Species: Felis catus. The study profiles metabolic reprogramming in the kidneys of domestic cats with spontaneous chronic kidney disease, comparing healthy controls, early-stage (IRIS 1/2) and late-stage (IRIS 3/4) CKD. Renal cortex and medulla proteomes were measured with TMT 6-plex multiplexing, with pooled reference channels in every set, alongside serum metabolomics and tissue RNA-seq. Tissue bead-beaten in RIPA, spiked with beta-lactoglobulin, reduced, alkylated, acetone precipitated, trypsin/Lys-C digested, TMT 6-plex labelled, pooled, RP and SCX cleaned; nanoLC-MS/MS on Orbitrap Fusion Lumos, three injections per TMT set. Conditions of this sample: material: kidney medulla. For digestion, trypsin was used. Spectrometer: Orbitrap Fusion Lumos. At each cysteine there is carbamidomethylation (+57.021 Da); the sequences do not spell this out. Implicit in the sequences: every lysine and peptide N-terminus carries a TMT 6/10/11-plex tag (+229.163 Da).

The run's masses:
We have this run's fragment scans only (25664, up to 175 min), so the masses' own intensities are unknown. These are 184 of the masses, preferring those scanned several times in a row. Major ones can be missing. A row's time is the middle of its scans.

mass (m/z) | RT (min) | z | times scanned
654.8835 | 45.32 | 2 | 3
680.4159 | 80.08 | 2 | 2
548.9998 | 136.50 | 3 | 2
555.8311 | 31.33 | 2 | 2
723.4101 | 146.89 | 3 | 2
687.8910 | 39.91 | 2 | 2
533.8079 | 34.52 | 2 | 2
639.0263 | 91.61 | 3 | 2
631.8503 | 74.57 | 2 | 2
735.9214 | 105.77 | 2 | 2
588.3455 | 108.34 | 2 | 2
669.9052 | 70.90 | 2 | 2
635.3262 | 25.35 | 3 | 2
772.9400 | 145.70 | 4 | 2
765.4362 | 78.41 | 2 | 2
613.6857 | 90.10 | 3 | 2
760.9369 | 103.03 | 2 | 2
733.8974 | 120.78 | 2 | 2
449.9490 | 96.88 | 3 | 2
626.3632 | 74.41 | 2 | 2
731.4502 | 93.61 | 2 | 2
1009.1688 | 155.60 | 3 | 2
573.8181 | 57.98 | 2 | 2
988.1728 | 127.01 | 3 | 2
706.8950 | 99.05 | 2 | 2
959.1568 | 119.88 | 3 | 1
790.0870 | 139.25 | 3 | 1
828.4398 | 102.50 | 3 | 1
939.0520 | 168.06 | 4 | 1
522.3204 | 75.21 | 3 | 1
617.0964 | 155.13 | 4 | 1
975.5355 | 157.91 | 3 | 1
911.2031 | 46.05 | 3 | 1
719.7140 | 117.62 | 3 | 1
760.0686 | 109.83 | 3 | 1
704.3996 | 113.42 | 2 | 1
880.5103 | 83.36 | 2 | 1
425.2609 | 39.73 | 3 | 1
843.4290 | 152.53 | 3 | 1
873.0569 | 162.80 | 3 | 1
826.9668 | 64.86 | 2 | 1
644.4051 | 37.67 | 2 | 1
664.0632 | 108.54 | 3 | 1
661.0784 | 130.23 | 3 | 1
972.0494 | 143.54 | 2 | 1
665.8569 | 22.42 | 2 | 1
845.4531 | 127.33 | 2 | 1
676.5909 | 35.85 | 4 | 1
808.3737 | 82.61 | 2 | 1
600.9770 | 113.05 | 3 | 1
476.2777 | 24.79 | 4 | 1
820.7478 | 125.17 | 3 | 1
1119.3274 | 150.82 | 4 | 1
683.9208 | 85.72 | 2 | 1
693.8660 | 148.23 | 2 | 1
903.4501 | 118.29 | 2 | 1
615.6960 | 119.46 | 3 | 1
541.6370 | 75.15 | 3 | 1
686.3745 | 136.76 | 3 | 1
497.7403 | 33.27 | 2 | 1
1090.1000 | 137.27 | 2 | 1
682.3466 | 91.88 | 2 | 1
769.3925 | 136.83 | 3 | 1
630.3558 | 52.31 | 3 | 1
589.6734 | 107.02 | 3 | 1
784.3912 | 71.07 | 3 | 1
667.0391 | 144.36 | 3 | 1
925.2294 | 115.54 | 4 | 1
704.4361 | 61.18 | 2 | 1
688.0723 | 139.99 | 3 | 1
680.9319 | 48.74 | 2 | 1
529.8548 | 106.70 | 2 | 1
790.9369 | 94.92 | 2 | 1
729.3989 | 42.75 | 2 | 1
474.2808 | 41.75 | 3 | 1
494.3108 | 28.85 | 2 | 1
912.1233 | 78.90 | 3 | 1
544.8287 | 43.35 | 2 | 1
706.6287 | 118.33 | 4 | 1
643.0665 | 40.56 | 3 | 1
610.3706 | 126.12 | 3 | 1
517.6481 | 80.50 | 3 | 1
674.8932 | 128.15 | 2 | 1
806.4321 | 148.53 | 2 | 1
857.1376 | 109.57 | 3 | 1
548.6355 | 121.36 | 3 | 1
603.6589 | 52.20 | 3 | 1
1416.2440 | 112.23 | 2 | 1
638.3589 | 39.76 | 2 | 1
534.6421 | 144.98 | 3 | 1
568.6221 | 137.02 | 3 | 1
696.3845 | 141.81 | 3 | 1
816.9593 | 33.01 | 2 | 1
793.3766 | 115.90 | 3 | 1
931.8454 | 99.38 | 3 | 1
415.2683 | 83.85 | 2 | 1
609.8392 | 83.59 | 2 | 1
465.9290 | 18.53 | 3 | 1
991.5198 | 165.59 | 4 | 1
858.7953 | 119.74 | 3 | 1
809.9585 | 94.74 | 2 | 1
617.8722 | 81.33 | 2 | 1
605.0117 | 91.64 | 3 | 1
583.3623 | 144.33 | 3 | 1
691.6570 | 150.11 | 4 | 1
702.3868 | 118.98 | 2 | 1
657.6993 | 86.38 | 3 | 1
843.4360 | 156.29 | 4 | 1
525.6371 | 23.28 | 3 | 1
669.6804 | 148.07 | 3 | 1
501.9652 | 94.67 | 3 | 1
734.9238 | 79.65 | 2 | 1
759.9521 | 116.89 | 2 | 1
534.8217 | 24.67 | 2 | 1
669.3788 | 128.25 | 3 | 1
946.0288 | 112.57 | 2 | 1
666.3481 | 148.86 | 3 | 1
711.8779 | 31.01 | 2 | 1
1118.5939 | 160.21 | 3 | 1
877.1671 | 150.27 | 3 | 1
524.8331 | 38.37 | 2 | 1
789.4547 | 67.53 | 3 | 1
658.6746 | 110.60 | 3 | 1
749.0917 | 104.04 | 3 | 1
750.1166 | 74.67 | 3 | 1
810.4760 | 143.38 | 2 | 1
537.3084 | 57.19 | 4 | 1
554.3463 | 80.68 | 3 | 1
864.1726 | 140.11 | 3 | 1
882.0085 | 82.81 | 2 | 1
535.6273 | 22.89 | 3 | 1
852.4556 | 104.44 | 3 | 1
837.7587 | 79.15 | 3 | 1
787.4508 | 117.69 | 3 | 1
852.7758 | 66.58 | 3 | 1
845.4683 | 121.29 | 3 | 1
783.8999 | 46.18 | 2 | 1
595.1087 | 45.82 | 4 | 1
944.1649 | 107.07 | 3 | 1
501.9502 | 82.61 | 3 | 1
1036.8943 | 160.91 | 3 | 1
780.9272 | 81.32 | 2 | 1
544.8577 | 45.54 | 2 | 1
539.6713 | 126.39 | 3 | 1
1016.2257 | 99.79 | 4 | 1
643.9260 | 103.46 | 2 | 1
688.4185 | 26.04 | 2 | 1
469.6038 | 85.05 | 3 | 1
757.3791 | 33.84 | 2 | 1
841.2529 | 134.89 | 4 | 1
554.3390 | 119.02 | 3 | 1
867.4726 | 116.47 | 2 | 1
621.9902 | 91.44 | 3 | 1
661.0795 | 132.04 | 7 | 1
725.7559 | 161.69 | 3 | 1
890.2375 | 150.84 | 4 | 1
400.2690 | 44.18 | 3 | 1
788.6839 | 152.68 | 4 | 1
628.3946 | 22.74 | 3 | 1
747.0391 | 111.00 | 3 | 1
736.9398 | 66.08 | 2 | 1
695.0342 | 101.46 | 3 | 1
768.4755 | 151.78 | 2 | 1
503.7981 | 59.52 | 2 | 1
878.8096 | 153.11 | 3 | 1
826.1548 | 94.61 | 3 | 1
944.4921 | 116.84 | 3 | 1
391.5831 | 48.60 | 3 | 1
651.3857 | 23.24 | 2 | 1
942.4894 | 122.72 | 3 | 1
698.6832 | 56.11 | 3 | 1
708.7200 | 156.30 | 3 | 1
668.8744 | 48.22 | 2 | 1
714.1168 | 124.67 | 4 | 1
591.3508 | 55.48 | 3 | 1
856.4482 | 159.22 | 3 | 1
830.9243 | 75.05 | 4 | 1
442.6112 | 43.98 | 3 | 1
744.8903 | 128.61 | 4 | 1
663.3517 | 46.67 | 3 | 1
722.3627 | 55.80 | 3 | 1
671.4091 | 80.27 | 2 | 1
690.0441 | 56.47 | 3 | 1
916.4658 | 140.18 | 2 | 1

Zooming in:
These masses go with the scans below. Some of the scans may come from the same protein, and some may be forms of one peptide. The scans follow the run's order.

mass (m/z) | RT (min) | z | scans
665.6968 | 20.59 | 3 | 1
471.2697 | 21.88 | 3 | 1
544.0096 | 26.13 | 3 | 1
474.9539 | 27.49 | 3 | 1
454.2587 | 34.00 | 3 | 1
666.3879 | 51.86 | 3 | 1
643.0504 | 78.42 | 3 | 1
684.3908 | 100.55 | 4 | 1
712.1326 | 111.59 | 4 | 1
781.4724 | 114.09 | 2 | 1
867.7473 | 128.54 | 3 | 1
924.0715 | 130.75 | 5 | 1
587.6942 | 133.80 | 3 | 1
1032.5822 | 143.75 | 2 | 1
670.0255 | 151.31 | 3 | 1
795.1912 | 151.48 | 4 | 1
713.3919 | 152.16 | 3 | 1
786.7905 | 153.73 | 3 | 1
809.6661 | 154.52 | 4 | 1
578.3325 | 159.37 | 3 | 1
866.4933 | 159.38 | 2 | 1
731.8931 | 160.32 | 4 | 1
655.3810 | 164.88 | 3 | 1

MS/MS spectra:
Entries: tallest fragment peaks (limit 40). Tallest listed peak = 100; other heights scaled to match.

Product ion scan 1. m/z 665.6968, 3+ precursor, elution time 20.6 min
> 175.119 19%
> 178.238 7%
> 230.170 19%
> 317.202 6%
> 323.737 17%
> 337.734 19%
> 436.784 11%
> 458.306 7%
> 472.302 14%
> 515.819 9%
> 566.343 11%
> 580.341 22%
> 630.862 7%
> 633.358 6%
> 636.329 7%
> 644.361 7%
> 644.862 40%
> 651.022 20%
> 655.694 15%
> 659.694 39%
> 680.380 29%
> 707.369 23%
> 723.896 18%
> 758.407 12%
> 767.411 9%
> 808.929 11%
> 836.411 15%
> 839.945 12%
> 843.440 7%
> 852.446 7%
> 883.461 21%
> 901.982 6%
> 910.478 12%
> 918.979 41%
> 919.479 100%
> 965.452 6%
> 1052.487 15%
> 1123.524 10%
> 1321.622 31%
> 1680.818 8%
Labelled peaks: 175.119 y_1; 230.170 cleaved tag; 317.202 b_1; 337.734 b_2²⁺; 436.784 b_4²⁺; 472.302 b_5²⁺; 515.819 b_6²⁺; 580.341 b_7²⁺; 636.329 y_6; 644.862 b_8²⁺; 659.694 p-H2O³⁺; 680.380 b_9²⁺; 707.369 y_7; 723.896 b_10²⁺; 758.407 b_11-H2O²⁺; 767.411 b_11²⁺; 808.929 b_12-H2O²⁺; 836.411 y_8; 839.945 y_14²⁺; 852.446 b_13-H2O²⁺; 901.982 b_14-H2O²⁺; 965.452 y_9; 1052.487 y_10; 1123.524 y_11; 1321.622 y_13
Best hit: SKPTASEEASSTSVR, almost certain, 99%

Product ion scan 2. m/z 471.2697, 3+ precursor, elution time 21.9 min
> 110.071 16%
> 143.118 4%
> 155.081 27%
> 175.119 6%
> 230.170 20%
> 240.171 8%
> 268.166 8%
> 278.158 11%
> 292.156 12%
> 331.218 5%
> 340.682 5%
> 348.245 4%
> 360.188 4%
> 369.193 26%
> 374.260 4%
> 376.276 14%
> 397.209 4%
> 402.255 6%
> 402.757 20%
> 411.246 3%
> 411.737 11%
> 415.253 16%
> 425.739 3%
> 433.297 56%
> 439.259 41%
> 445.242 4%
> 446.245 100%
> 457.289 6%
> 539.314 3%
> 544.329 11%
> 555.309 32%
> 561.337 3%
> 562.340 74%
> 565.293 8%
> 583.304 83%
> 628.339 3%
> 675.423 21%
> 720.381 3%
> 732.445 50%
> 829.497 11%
Labelled peaks: 110.071 imm H; 155.081 int PG; 230.170 cleaved tag; 268.166 int PGI; 292.156 b_3²⁺; 331.218 b_1; 340.682 b_4²⁺; 360.188 b_5-H2O²⁺; 369.193 b_5²⁺; 376.276 y_1; 397.209 int PGIE; 415.253 y_6²⁺; 425.739 b_6²⁺; 433.297 y_2; 446.245 b_2; 544.329 y_3-H2O; 555.309 a_3; 562.340 y_3; 565.293 b_3-H2O; 583.304 b_3; 675.423 y_4; 732.445 y_5; 829.497 y_6
Best hit: TDHPGIEGK, almost certain, 99%

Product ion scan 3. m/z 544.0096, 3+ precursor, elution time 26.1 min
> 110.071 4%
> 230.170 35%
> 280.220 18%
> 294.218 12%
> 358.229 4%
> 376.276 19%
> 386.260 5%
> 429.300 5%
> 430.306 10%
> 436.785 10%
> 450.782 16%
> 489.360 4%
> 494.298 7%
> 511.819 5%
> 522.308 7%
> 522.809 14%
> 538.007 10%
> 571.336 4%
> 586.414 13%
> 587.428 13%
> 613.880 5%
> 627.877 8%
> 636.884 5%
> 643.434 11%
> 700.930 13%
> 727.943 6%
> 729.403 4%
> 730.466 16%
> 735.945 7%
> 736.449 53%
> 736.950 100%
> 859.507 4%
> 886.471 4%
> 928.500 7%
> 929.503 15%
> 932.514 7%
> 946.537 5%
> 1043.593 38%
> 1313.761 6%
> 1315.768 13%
Labelled peaks: 230.170 cleaved tag; 294.218 b_1²⁺; 376.276 y_1; 386.260 b_3²⁺; 450.782 b_4²⁺; 489.360 y_2; 494.298 b_5²⁺; 522.809 b_6²⁺; 538.007 p-H2O³⁺; 571.336 b_7²⁺; 586.414 y_3; 587.428 b_1; 627.877 b_8²⁺; 643.434 y_4; 730.466 y_5; 859.507 y_6; 946.537 y_7; 1043.593 y_8
Best hit: KPSESGPLK, almost certain, 99%

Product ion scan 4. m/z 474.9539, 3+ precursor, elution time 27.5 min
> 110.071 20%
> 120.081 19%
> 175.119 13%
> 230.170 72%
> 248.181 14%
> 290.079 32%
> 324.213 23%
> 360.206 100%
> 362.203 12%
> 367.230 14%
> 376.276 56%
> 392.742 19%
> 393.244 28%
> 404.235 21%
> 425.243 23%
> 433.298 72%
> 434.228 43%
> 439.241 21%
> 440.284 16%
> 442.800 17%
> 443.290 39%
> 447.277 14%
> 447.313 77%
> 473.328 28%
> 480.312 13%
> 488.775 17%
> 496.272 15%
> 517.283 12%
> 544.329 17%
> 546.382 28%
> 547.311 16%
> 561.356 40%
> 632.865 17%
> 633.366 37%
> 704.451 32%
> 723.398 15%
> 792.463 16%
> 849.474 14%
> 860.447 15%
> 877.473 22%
Labelled peaks: 120.081 imm F; 230.170 cleaved tag; 360.206 b_4²⁺; 376.276 y_1; 439.241 b_6²⁺; 440.284 b_2-NH3; 447.313 y_2; 488.775 b_7²⁺; 546.382 y_3; 704.451 y_5; 849.474 a_6; 860.447 b_6-NH3; 877.473 b_6
Best hit: RAFDSAVAK, almost certain, 99%

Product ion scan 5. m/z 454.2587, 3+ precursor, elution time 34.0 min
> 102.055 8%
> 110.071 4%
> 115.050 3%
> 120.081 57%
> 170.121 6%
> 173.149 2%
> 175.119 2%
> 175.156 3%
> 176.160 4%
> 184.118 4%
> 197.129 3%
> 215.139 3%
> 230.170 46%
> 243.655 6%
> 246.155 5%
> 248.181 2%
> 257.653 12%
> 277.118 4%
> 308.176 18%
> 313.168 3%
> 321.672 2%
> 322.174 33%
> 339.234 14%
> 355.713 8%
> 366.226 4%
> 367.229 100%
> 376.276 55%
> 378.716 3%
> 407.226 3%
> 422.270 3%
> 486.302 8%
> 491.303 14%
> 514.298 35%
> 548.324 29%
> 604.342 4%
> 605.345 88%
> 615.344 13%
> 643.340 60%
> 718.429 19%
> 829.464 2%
Labelled peaks: 102.055 imm E; 110.071 imm H; 115.050 int GG; 120.081 imm F; 184.118 b_1²⁺; 230.170 cleaved tag; 246.155 y_2²⁺; 257.653 b_2²⁺; 277.118 int FE; 313.168 b_3-H2O²⁺; 322.174 b_3²⁺; 339.234 a_1; 367.229 b_1; 376.276 y_1; 378.716 b_4²⁺; 407.226 b_5²⁺; 486.302 a_2; 491.303 y_2; 514.298 b_2; 548.324 y_3; 605.345 y_4; 615.344 a_3; 643.340 b_3; 718.429 y_5; 829.464 y_6-H2O
Best hit: HFELGGDK, almost certain, 99%

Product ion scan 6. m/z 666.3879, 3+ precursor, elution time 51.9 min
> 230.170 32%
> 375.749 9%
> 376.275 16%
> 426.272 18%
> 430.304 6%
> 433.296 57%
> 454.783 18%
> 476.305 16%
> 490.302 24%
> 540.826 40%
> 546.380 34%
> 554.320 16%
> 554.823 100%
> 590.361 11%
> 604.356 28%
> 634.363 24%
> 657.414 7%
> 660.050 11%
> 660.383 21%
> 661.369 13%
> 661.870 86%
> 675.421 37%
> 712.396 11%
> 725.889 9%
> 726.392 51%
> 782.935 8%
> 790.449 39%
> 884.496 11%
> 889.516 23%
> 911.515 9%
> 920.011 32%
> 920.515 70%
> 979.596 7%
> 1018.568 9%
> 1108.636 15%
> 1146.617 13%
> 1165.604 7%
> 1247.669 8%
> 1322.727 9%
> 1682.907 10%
Labelled peaks: 230.170 cleaved tag; 375.749 b_2²⁺; 376.275 y_1; 426.272 b_3²⁺; 433.296 y_2; 454.783 b_4²⁺; 490.302 b_5²⁺; 546.380 y_3; 554.823 b_6²⁺; 604.356 b_7²⁺; 657.414 y_4-H2O; 660.383 p-H2O³⁺; 661.870 b_8²⁺; 675.421 y_4; 726.392 b_9²⁺; 782.935 b_10²⁺; 790.449 y_5; 889.516 y_6; 979.596 b_5; 1018.568 y_7; 1108.636 b_6; 1146.617 y_9; 1247.669 y_10; 1322.727 b_8
Best hit: KYTGAEVDELGK, almost certain, 99%

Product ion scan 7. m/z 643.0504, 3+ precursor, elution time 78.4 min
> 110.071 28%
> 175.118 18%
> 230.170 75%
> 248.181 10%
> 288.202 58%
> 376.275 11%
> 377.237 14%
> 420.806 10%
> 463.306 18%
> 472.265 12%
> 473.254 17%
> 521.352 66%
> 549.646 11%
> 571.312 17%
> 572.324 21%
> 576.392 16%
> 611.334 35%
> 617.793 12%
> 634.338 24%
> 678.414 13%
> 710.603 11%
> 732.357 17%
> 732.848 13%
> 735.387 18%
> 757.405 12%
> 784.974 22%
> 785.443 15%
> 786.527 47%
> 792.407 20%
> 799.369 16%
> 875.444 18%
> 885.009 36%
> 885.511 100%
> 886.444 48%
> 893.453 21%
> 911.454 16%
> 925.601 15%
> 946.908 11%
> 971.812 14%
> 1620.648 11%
Labelled peaks: 230.170 cleaved tag; 376.275 y_1; 463.306 y_2; 473.254 b_2; 521.352 y_7²⁺; 571.312 b_8²⁺; 572.324 b_3; 576.392 y_3; 678.414 y_10²⁺; 757.405 b_5; 784.974 y_12²⁺; 786.527 y_5; 886.444 b_6; 925.601 y_6-NH3
Best hit: ENVANEVRPLISK, almost certain, 99%

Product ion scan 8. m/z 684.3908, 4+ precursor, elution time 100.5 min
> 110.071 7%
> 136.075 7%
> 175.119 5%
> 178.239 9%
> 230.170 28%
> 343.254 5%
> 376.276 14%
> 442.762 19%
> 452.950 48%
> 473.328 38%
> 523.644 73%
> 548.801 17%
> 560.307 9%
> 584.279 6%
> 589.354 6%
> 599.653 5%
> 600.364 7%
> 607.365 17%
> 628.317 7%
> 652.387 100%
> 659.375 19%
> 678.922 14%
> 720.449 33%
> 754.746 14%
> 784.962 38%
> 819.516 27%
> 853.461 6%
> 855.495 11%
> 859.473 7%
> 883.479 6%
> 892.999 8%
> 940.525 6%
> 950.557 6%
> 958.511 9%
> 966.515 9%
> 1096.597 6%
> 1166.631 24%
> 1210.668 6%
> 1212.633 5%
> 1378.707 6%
Labelled peaks: 136.075 imm Y; 230.170 cleaved tag; 343.254 b_1; 376.276 y_1; 452.950 y_8³⁺; 473.328 y_2; 523.644 y_10³⁺; 589.354 b_3-H2O; 607.365 b_3; 678.922 y_8²⁺; 720.449 b_4; 754.746 b_16³⁺; 784.962 y_10²⁺; 819.516 b_5; 892.999 y_12²⁺; 950.557 b_6; 958.511 y_13²⁺; 1166.631 b_8; 1378.707 b_10
Best hit: LYTLVMTDPDAPSRKDPK, almost certain, 99%

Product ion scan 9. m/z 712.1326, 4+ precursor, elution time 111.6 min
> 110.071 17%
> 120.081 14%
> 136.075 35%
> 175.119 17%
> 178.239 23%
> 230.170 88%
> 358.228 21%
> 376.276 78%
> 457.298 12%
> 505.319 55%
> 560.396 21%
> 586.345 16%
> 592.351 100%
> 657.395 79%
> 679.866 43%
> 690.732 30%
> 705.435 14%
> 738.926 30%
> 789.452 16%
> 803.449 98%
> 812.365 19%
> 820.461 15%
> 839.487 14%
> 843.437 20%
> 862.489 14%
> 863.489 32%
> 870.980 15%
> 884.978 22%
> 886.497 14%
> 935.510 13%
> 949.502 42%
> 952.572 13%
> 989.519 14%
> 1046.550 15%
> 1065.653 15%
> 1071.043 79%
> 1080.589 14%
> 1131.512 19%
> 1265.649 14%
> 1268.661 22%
Labelled peaks: 136.075 imm Y; 230.170 cleaved tag; 376.276 y_1; 457.298 b_2; 505.319 y_2; 586.345 b_3; 592.351 y_3; 657.395 b_7²⁺; 705.435 y_4; 738.926 b_8²⁺; 803.449 b_9²⁺; 820.461 y_5; 843.437 b_5; 884.978 b_10²⁺; 949.502 b_11²⁺; 1071.043 b_13²⁺
Best hit: VQEQELKYEYEQDLSEK, almost certain, 99%

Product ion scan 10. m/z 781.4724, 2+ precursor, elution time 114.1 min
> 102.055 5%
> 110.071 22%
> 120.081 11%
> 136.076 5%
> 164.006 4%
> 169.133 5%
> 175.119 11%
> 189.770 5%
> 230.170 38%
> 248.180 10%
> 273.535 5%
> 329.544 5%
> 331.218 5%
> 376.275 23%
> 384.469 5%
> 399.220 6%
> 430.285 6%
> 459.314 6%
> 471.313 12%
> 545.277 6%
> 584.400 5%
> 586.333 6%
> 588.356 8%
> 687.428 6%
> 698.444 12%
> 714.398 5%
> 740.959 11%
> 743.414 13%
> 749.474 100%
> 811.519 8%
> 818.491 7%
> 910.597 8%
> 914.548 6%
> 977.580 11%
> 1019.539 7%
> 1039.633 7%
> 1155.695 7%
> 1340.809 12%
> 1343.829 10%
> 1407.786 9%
Labelled peaks: 102.055 imm E; 230.170 cleaved tag; 376.275 y_1; 459.314 y_2-CH4SO; 471.313 b_2; 584.400 b_3; 588.356 y_3-CH4SO; 687.428 y_4-CH4SO; 698.444 b_4; 749.474 p-CH4SO²⁺; 811.519 b_5; 910.597 b_6; 914.548 y_6-CH4SO; 1039.633 b_7; 1155.695 y_8-CH4SO
Best hit: LQLNLVEM(+15.99)K, almost certain, 99%

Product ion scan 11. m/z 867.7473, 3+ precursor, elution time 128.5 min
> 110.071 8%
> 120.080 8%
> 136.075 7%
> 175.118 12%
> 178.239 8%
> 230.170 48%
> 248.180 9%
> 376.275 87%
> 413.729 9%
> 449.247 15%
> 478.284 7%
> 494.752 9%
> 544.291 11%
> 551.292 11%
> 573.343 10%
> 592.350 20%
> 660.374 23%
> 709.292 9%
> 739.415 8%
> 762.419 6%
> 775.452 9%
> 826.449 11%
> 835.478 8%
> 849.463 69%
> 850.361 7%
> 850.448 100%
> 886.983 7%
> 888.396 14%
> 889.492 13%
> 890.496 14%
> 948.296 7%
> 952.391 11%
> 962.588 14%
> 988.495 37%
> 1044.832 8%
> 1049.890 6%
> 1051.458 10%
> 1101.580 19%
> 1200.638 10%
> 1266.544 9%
Labelled peaks: 136.075 imm Y; 175.118 y_1; 230.170 cleaved tag; 573.343 b_3; 660.374 b_4; 709.292 y_6; 739.415 b_5-H2O; 888.396 y_8-CH4SO; 952.391 y_8; 988.495 b_7; 1051.458 y_9-CH4SO; 1101.580 b_8; 1200.638 b_9; 1266.544 y_11-CH4SO
Best hit: LTESPCALVASQYGWSGNM(+15.99)ER, highly likely, 90%

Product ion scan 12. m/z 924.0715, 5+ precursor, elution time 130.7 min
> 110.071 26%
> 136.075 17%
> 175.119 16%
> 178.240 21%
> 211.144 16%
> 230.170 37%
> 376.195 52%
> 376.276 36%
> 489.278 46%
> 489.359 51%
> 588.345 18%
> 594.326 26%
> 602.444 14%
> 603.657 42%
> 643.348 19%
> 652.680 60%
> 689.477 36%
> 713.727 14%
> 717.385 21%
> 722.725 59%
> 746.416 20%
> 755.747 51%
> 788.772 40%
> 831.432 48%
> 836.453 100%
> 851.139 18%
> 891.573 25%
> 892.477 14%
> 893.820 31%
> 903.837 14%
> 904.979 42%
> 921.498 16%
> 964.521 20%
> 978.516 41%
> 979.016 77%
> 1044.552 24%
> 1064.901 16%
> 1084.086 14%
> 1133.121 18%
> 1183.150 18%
Labelled peaks: 110.071 imm H; 175.119 y_1; 211.144 int PL; 230.170 cleaved tag; 376.195 y_3; 489.278 y_4; 588.345 y_5; 603.657 b_13³⁺; 652.680 b_14³⁺; 717.385 y_6; 722.725 b_16³⁺; 755.747 b_17³⁺; 788.772 b_18³⁺; 831.432 y_7; 836.453 b_12²⁺; 904.979 b_13²⁺; 978.516 b_14²⁺; 979.016 b_14²⁺+i; 1044.552 y_9; 1133.121 b_17²⁺
Best hit: AADEVAEGKLNDHFPLVVWQTGSGTQTNM(+15.99)NVNEVISNR via the M+1 peak, highly likely, 85%

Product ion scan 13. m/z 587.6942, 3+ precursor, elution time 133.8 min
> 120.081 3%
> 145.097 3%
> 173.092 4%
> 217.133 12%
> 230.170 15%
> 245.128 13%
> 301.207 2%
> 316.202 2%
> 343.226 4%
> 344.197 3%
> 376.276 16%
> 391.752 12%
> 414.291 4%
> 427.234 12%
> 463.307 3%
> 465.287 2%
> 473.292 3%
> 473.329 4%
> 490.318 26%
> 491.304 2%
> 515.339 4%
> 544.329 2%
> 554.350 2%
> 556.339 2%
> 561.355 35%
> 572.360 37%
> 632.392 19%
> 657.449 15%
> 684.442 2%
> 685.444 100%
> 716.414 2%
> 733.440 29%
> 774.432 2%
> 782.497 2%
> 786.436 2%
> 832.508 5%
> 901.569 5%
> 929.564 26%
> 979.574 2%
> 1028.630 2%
Labelled peaks: 120.081 imm F; 145.097 int TA-CO; 173.092 int TA; 217.133 int PF-CO; 230.170 cleaved tag; 245.128 int PF; 301.207 b_1; 344.197 int PFV; 376.276 y_1; 414.291 b_2; 473.292 y_2-NH3; 490.318 y_2; 515.339 b_3; 544.329 y_3-NH3; 554.350 b_4-H2O; 561.355 y_3; 572.360 b_4; 632.392 y_4; 657.449 a_5; 685.444 b_5; 716.414 y_5-NH3; 733.440 y_5; 782.497 b_6; 832.508 y_6; 901.569 a_7; 929.564 b_7; 979.574 y_7; 1028.630 b_8
Best hit: ALTGLPFVTAANK, almost certain, 99%

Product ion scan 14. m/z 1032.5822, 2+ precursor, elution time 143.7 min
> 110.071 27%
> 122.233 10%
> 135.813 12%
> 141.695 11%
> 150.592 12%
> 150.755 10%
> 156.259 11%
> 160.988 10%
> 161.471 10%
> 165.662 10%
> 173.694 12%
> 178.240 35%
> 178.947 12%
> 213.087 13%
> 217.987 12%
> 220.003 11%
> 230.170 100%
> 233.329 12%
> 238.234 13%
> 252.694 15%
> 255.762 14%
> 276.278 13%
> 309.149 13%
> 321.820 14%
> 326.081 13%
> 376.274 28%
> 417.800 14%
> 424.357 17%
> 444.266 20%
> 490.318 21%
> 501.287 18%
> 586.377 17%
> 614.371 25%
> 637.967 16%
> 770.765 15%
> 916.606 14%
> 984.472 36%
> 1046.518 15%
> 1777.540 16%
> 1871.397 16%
Labelled peaks: 230.170 cleaved tag; 376.274 y_1; 444.266 b_2; 490.318 y_2; 501.287 b_3; 586.377 y_3-NH3; 614.371 b_4; 916.606 y_6
Best hit: VDGLLTCCSILINK, highly likely, 90%

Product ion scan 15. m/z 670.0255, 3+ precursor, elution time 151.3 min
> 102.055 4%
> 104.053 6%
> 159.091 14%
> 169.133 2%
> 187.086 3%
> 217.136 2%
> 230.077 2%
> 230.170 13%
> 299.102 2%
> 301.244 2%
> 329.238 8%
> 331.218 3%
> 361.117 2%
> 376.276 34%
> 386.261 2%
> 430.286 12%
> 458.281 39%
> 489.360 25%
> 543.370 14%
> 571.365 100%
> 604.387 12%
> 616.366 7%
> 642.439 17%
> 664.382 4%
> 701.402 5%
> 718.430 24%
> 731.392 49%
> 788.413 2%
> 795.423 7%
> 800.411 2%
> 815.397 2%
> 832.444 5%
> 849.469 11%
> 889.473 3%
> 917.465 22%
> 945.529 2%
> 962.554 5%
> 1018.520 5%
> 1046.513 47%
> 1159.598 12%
Labelled peaks: 102.055 imm E; 104.053 imm M; 159.091 imm W; 230.077 int ND; 230.170 cleaved tag; 331.218 b_1; 361.117 int MND; 376.276 y_1; 430.286 b_2; 489.360 y_2; 604.387 y_3; 616.366 b_3; 701.402 y_4-NH3; 718.430 y_4; 731.392 b_4; 832.444 y_5-NH3; 849.469 y_5; 889.473 a_5; 917.465 b_5; 945.529 y_6-NH3; 962.554 y_6; 1018.520 a_6; 1046.513 b_6; 1159.598 b_7
Best hit: TVWDWELMNDIK, almost certain, 99%

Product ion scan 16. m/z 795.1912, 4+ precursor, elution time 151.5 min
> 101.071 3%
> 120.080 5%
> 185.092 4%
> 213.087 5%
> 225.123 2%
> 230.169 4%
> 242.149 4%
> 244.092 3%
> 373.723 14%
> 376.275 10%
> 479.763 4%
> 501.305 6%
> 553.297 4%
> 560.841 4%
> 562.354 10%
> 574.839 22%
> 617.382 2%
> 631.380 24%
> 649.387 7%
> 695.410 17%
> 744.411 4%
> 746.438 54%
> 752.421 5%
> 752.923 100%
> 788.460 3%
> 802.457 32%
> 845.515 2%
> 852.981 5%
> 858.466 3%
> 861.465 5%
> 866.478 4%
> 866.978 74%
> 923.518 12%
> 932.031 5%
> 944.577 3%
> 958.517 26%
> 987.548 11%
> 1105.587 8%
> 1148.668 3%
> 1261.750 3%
Labelled peaks: 101.071 imm Q; 120.080 imm F; 185.092 int PS; 213.087 int PD; 230.169 cleaved tag; 242.149 int LQ; 244.092 int QD; 373.723 y_4²⁺; 376.275 y_1; 479.763 y_6²⁺; 501.305 b_5²⁺; 553.297 y_7²⁺; 562.354 y_2; 574.839 b_6²⁺; 631.380 b_7²⁺; 649.387 y_3; 695.410 b_8²⁺; 744.411 b_9-NH3²⁺; 746.438 y_4; 752.923 b_9²⁺; 802.457 b_10²⁺; 845.515 b_3; 858.466 b_11-NH3²⁺; 861.465 y_5; 866.978 b_11²⁺; 923.518 b_12²⁺; 944.577 b_4; 958.517 y_6; 987.548 b_13²⁺; 1105.587 y_7; 1148.668 b_6; 1261.750 b_7
Best hit: KEEVGFLQDVELQVFPDPSWK, almost certain, 99%

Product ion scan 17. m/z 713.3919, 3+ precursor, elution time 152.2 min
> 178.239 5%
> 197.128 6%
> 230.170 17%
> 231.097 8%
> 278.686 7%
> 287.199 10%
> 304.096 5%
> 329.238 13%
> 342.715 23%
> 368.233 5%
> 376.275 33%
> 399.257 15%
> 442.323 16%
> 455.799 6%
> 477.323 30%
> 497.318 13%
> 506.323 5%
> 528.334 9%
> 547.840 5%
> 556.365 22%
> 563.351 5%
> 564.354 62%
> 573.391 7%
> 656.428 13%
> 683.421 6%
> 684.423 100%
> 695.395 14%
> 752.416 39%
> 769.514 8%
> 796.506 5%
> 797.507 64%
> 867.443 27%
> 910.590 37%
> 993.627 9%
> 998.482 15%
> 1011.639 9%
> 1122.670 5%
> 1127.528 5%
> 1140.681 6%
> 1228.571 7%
Labelled peaks: 230.170 cleaved tag; 231.097 int TE; 304.096 int MDG; 329.238 b_1; 376.275 y_1; 442.323 b_2; 477.323 y_2; 556.365 b_3; 564.354 y_3; 656.428 a_4; 684.423 b_4; 695.395 y_4; 752.416 y_5; 769.514 a_5; 797.507 b_5; 867.443 y_6; 910.590 b_6; 993.627 b_7-H2O; 998.482 y_7; 1011.639 b_7; 1122.670 b_8-H2O; 1127.528 y_8; 1140.681 b_8; 1228.571 y_9
Best hit: VINQILTEMDGMSTK, almost certain, 99%

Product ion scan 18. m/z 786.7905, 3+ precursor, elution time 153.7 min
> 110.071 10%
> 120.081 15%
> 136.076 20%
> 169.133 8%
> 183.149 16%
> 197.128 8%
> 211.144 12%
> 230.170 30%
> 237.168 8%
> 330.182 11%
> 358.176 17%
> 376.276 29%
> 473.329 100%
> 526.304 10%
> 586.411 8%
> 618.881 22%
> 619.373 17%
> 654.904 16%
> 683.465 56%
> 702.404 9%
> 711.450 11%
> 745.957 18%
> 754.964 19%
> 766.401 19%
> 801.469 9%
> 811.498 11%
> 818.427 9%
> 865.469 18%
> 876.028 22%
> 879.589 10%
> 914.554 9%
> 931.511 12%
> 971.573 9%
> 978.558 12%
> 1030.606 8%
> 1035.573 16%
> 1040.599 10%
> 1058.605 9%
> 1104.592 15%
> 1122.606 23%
Labelled peaks: 120.081 imm F; 136.076 imm Y; 169.133 int PV-CO; 183.149 int PL-CO; 197.128 int PV; 211.144 int PL; 230.170 cleaved tag; 237.168 y_2²⁺; 358.176 int PPY; 376.276 y_1; 473.329 y_2; 586.411 y_3; 618.881 y_9²⁺; 683.465 y_4; 702.404 b_4-CH4SO; 766.401 b_4; 801.469 b_5-CH4SO; 865.469 b_5; 879.589 y_6; 914.554 b_6-CH4SO; 971.573 b_7-CH4SO; 978.558 b_6; 1035.573 b_7; 1058.605 b_8-CH4SO; 1104.592 b_8-H2O; 1122.606 b_8
Best hit: LFEM(+15.99)VLGSPPYPVPLPK, almost certain, 99%

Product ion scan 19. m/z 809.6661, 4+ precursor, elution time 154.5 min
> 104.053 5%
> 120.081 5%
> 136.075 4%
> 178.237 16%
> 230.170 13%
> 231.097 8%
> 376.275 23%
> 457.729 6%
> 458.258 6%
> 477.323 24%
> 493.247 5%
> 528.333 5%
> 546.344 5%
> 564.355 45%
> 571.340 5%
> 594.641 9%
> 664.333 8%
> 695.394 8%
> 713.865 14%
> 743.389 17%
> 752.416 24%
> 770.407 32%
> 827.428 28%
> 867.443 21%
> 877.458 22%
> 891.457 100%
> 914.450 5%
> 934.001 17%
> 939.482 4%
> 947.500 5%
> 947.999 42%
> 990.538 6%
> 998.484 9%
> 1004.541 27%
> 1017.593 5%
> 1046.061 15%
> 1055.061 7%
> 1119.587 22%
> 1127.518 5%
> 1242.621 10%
Against scan 17, this peptide measures about 1097.48 Da heavier. The peaks in common include that scan's y_1, y_2, y_3, y_4, y_5, y_6, y_7 and y_8.
Labelled peaks: 104.053 imm M; 230.170 cleaved tag; 231.097 int TE; 376.275 y_1; 458.258 b_3; 477.323 y_2; 546.344 y_3-H2O; 564.355 y_3; 571.340 b_4; 664.333 b_13²⁺; 695.394 y_4; 713.865 b_14²⁺; 743.389 b_6; 752.416 y_5; 770.407 b_15²⁺; 827.428 b_16²⁺; 867.443 y_6; 891.457 b_17²⁺; 914.450 b_9; 939.482 b_18-NH3²⁺; 947.999 b_18²⁺; 998.484 y_7; 1004.541 b_19²⁺; 1046.061 b_20-H2O²⁺; 1055.061 b_20²⁺; 1119.587 b_21²⁺; 1127.518 y_8; 1242.621 b_23²⁺
Best hit: GGNIGDGGGAADRVINQILTEMDGMSTK, almost certain, 99%

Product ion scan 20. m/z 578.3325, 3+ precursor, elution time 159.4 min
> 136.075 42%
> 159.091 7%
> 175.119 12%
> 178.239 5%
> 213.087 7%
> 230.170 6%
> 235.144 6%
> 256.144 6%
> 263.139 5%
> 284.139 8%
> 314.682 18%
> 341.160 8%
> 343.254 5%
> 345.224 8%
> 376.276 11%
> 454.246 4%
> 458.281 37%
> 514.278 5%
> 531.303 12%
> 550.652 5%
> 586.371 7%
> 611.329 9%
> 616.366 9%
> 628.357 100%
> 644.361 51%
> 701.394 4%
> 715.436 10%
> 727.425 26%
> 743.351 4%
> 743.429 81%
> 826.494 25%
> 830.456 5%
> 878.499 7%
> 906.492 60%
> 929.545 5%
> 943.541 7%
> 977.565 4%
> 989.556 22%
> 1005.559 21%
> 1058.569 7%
Labelled peaks: 136.075 imm Y; 159.091 imm W; 175.119 y_1; 230.170 cleaved tag; 235.144 int VY-CO; 256.144 int PW-CO; 263.139 int VY; 284.139 int PW; 314.682 y_5²⁺; 341.160 int PWG; 343.254 b_1; 345.224 y_3; 454.246 int PWGI; 458.281 b_2; 514.278 y_4-NH3; 531.303 y_4; 611.329 y_5-NH3; 616.366 a_3; 628.357 y_5; 644.361 b_3; 715.436 a_4; 727.425 y_6; 743.429 b_4; 826.494 y_7; 878.499 a_5; 906.492 b_5; 977.565 a_6; 989.556 y_8; 1005.559 b_6
Best hit: LDWVYVVPWGIR via the M+1 peak, almost certain, 99%

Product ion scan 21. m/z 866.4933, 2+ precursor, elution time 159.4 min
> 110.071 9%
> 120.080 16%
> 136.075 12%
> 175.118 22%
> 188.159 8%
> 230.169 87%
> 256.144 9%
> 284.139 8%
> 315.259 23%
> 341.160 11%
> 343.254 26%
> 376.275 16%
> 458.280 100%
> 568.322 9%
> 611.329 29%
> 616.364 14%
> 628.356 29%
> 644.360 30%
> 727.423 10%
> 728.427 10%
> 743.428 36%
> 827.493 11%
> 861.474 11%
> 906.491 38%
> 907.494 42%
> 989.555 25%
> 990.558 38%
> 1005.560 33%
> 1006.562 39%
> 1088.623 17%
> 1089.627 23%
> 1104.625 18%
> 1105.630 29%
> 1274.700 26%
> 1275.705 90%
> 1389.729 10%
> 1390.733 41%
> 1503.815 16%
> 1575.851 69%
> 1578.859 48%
Labelled peaks: 136.075 imm Y; 175.118 y_1; 230.169 cleaved tag; 256.144 int PW-CO; 284.139 int PW; 315.259 a_1; 341.160 int PWG; 343.254 b_1; 458.280 b_2; 611.329 y_5-NH3; 616.364 a_3; 628.356 y_5; 644.360 b_3; 727.423 y_6; 743.428 b_4; 906.491 b_5; 907.494 b_5+i; 989.555 y_8; 1005.560 b_6; 1006.562 b_6+i; 1088.623 y_9; 1104.625 b_7; 1274.700 y_10; 1389.729 y_11
Best hit: LDWVYVVPWGIR, almost certain, 99%

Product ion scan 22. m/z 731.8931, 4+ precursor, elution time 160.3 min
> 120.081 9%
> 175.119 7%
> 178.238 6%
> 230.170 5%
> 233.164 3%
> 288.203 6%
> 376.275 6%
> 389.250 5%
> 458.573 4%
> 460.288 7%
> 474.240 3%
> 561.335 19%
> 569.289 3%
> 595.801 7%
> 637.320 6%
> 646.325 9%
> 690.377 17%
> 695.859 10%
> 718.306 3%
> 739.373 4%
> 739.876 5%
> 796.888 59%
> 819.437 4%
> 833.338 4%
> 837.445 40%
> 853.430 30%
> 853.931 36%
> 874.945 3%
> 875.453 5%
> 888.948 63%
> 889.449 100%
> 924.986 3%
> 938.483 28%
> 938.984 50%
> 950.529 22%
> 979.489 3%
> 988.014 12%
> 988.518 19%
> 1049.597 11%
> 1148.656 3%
Labelled peaks: 120.081 imm F; 175.119 y_1; 230.170 cleaved tag; 288.203 y_2; 389.250 y_3; 460.288 y_4; 474.240 b_2; 561.335 y_5; 595.801 b_6²⁺; 637.320 b_7-H2O²⁺; 646.325 b_7²⁺; 690.377 y_6; 695.859 b_8²⁺; 718.306 b_4; 739.373 b_9²⁺; 739.876 b_9²⁺+i; 796.888 b_10²⁺; 819.437 y_7-H2O; 833.338 b_5; 837.445 y_7; 853.430 b_11²⁺; 853.931 b_11²⁺+i; 888.948 b_12²⁺; 889.449 b_12²⁺+i; 938.483 b_13²⁺; 938.984 b_13²⁺+i; 950.529 y_8; 988.014 b_14²⁺; 988.518 b_14²⁺+i; 1049.597 y_9; 1148.656 y_10
Best hit: EDEDDKTVSDLAVVLFETATLR, almost certain, 99%

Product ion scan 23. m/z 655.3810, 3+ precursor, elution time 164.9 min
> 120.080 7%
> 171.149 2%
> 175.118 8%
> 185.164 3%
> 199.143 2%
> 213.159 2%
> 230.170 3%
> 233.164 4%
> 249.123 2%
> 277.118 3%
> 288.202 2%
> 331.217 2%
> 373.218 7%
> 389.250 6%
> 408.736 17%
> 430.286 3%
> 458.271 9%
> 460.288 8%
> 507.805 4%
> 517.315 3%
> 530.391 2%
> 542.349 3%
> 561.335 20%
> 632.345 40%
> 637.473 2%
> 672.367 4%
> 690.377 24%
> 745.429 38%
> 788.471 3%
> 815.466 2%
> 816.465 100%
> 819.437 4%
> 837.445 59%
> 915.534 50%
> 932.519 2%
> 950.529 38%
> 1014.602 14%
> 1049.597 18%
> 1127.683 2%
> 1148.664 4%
Against scan 22, this peptide measures about 960.42 Da lighter. Shared peaks include that scan's y_3, y_4, y_5, y_6, y_7, y_8, y_9 and y_10.
Labelled peaks: 120.080 imm F; 171.149 int VV-CO; 175.118 y_1; 185.164 int VL-CO; 199.143 int VV; 213.159 int VL; 230.170 cleaved tag; 249.123 int FE-CO; 277.118 int FE; 288.202 y_2; 331.217 b_1; 389.250 y_3; 430.286 b_2; 460.288 y_4; 517.315 b_3; 561.335 y_5; 632.345 b_4; 672.367 y_6-H2O; 690.377 y_6; 745.429 b_5; 788.471 a_6; 816.465 b_6; 819.437 y_7-H2O; 837.445 y_7; 915.534 b_7; 932.519 y_8-H2O; 950.529 y_8; 1014.602 b_8; 1049.597 y_9; 1127.683 b_9; 1148.664 y_10
Best hit: TVSDLAVVLFETATLR, almost certain, 99%

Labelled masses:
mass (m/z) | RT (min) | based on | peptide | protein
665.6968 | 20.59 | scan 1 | SKPTASEEASSTSVR | IMMT
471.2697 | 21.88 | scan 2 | TDHPGIEGK | IMMT
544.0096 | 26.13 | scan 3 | KPSESGPLK | IMMT
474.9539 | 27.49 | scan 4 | RAFDSAVAK | IMMT
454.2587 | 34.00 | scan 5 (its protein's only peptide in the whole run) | HFELGGDK | RPL36AL (rests on one peptide)
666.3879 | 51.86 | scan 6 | KYTGAEVDELGK | PEBP1
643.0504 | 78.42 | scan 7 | ENVANEVRPLISK | VCAN
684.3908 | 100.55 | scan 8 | LYTLVMTDPDAPSRKDPK | PEBP1
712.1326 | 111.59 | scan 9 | VQEQELKYEYEQDLSEK | IMMT
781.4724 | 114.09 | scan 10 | LQLNLVEM(+15.99)K | DDAH1
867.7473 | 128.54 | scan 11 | LTESPCALVASQYGWSGNM(+15.99)ER | HSP90B1
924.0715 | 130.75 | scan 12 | AADEVAEGKLNDHFPLVVWQTGSGTQTNM(+15.99)NVNEVISNR via the M+1 peak | Fumarate hydratase, mitochondrial (A0ABI7WHS5)
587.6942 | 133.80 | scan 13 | ALTGLPFVTAANK | Fumarate hydratase, mitochondrial (A0ABI7WHS5)
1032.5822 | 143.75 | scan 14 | VDGLLTCCSILINK | DDAH1
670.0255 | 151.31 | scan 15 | TVWDWELMNDIK | HSP90B1
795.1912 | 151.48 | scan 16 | KEEVGFLQDVELQVFPDPSWK | GBA3
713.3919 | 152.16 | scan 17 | VINQILTEMDGMSTK | VCP
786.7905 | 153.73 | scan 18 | LFEM(+15.99)VLGSPPYPVPLPK | IMMT
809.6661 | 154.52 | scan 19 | GGNIGDGGGAADRVINQILTEMDGMSTK | VCP
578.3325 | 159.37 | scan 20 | LDWVYVVPWGIR via the M+1 peak | GBA3
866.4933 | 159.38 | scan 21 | LDWVYVVPWGIR | GBA3
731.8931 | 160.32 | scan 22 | EDEDDKTVSDLAVVLFETATLR | HSP90B1
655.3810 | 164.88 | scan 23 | TVSDLAVVLFETATLR | HSP90B1

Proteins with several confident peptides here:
- Scans 1, 2, 3, 4, 9 and 18: 6 peptides of MICOS complex subunit MIC60 (IMMT, A0ABI7VZU1). These scans cover residues 85-110, 171-194, 442-450 and 499-515 of its 757 residues.
- Scans 6 and 8: 2 peptides of Phosphatidylethanolamine-binding protein 1 (PEBP1, A0ABI7Z938). These scans cover residues 71-82 and 106-123 of its 230 residues.
- Scans 10 and 14: 2 peptides of Dimethylargininase (DDAH1, A0ABI7YPM5). These scans cover residues 112-120 and 268-281 of its 374 residues.
- Scans 11, 15, 22 and 23: 4 peptides of Histidine kinase/HSP90-like ATPase domain-containing protein (HSP90B1, A0ABI7Y6V5). These scans cover residues 245-256, 556-576 and 619-640 of its 720 residues.
- Scans 12 and 13: 2 peptides of Fumarate hydratase, mitochondrial (FH, A0ABI7WHS5). These scans cover residues 145-182 and 321-333 of its 532 residues.
- Scans 16, 20 and 21: 2 peptides of Glucosylceramidase beta 3 (gene/pseudogene) (GBA3, A0ABI7ZGT9). These scans cover residues 321-341 and 343-354 of its 469 residues.
- Scans 17 and 19: 2 peptides of Transitional endoplasmic reticulum ATPase (VCP, A0ABI7XMA1). These scans cover residues 580-607 of its 747 residues.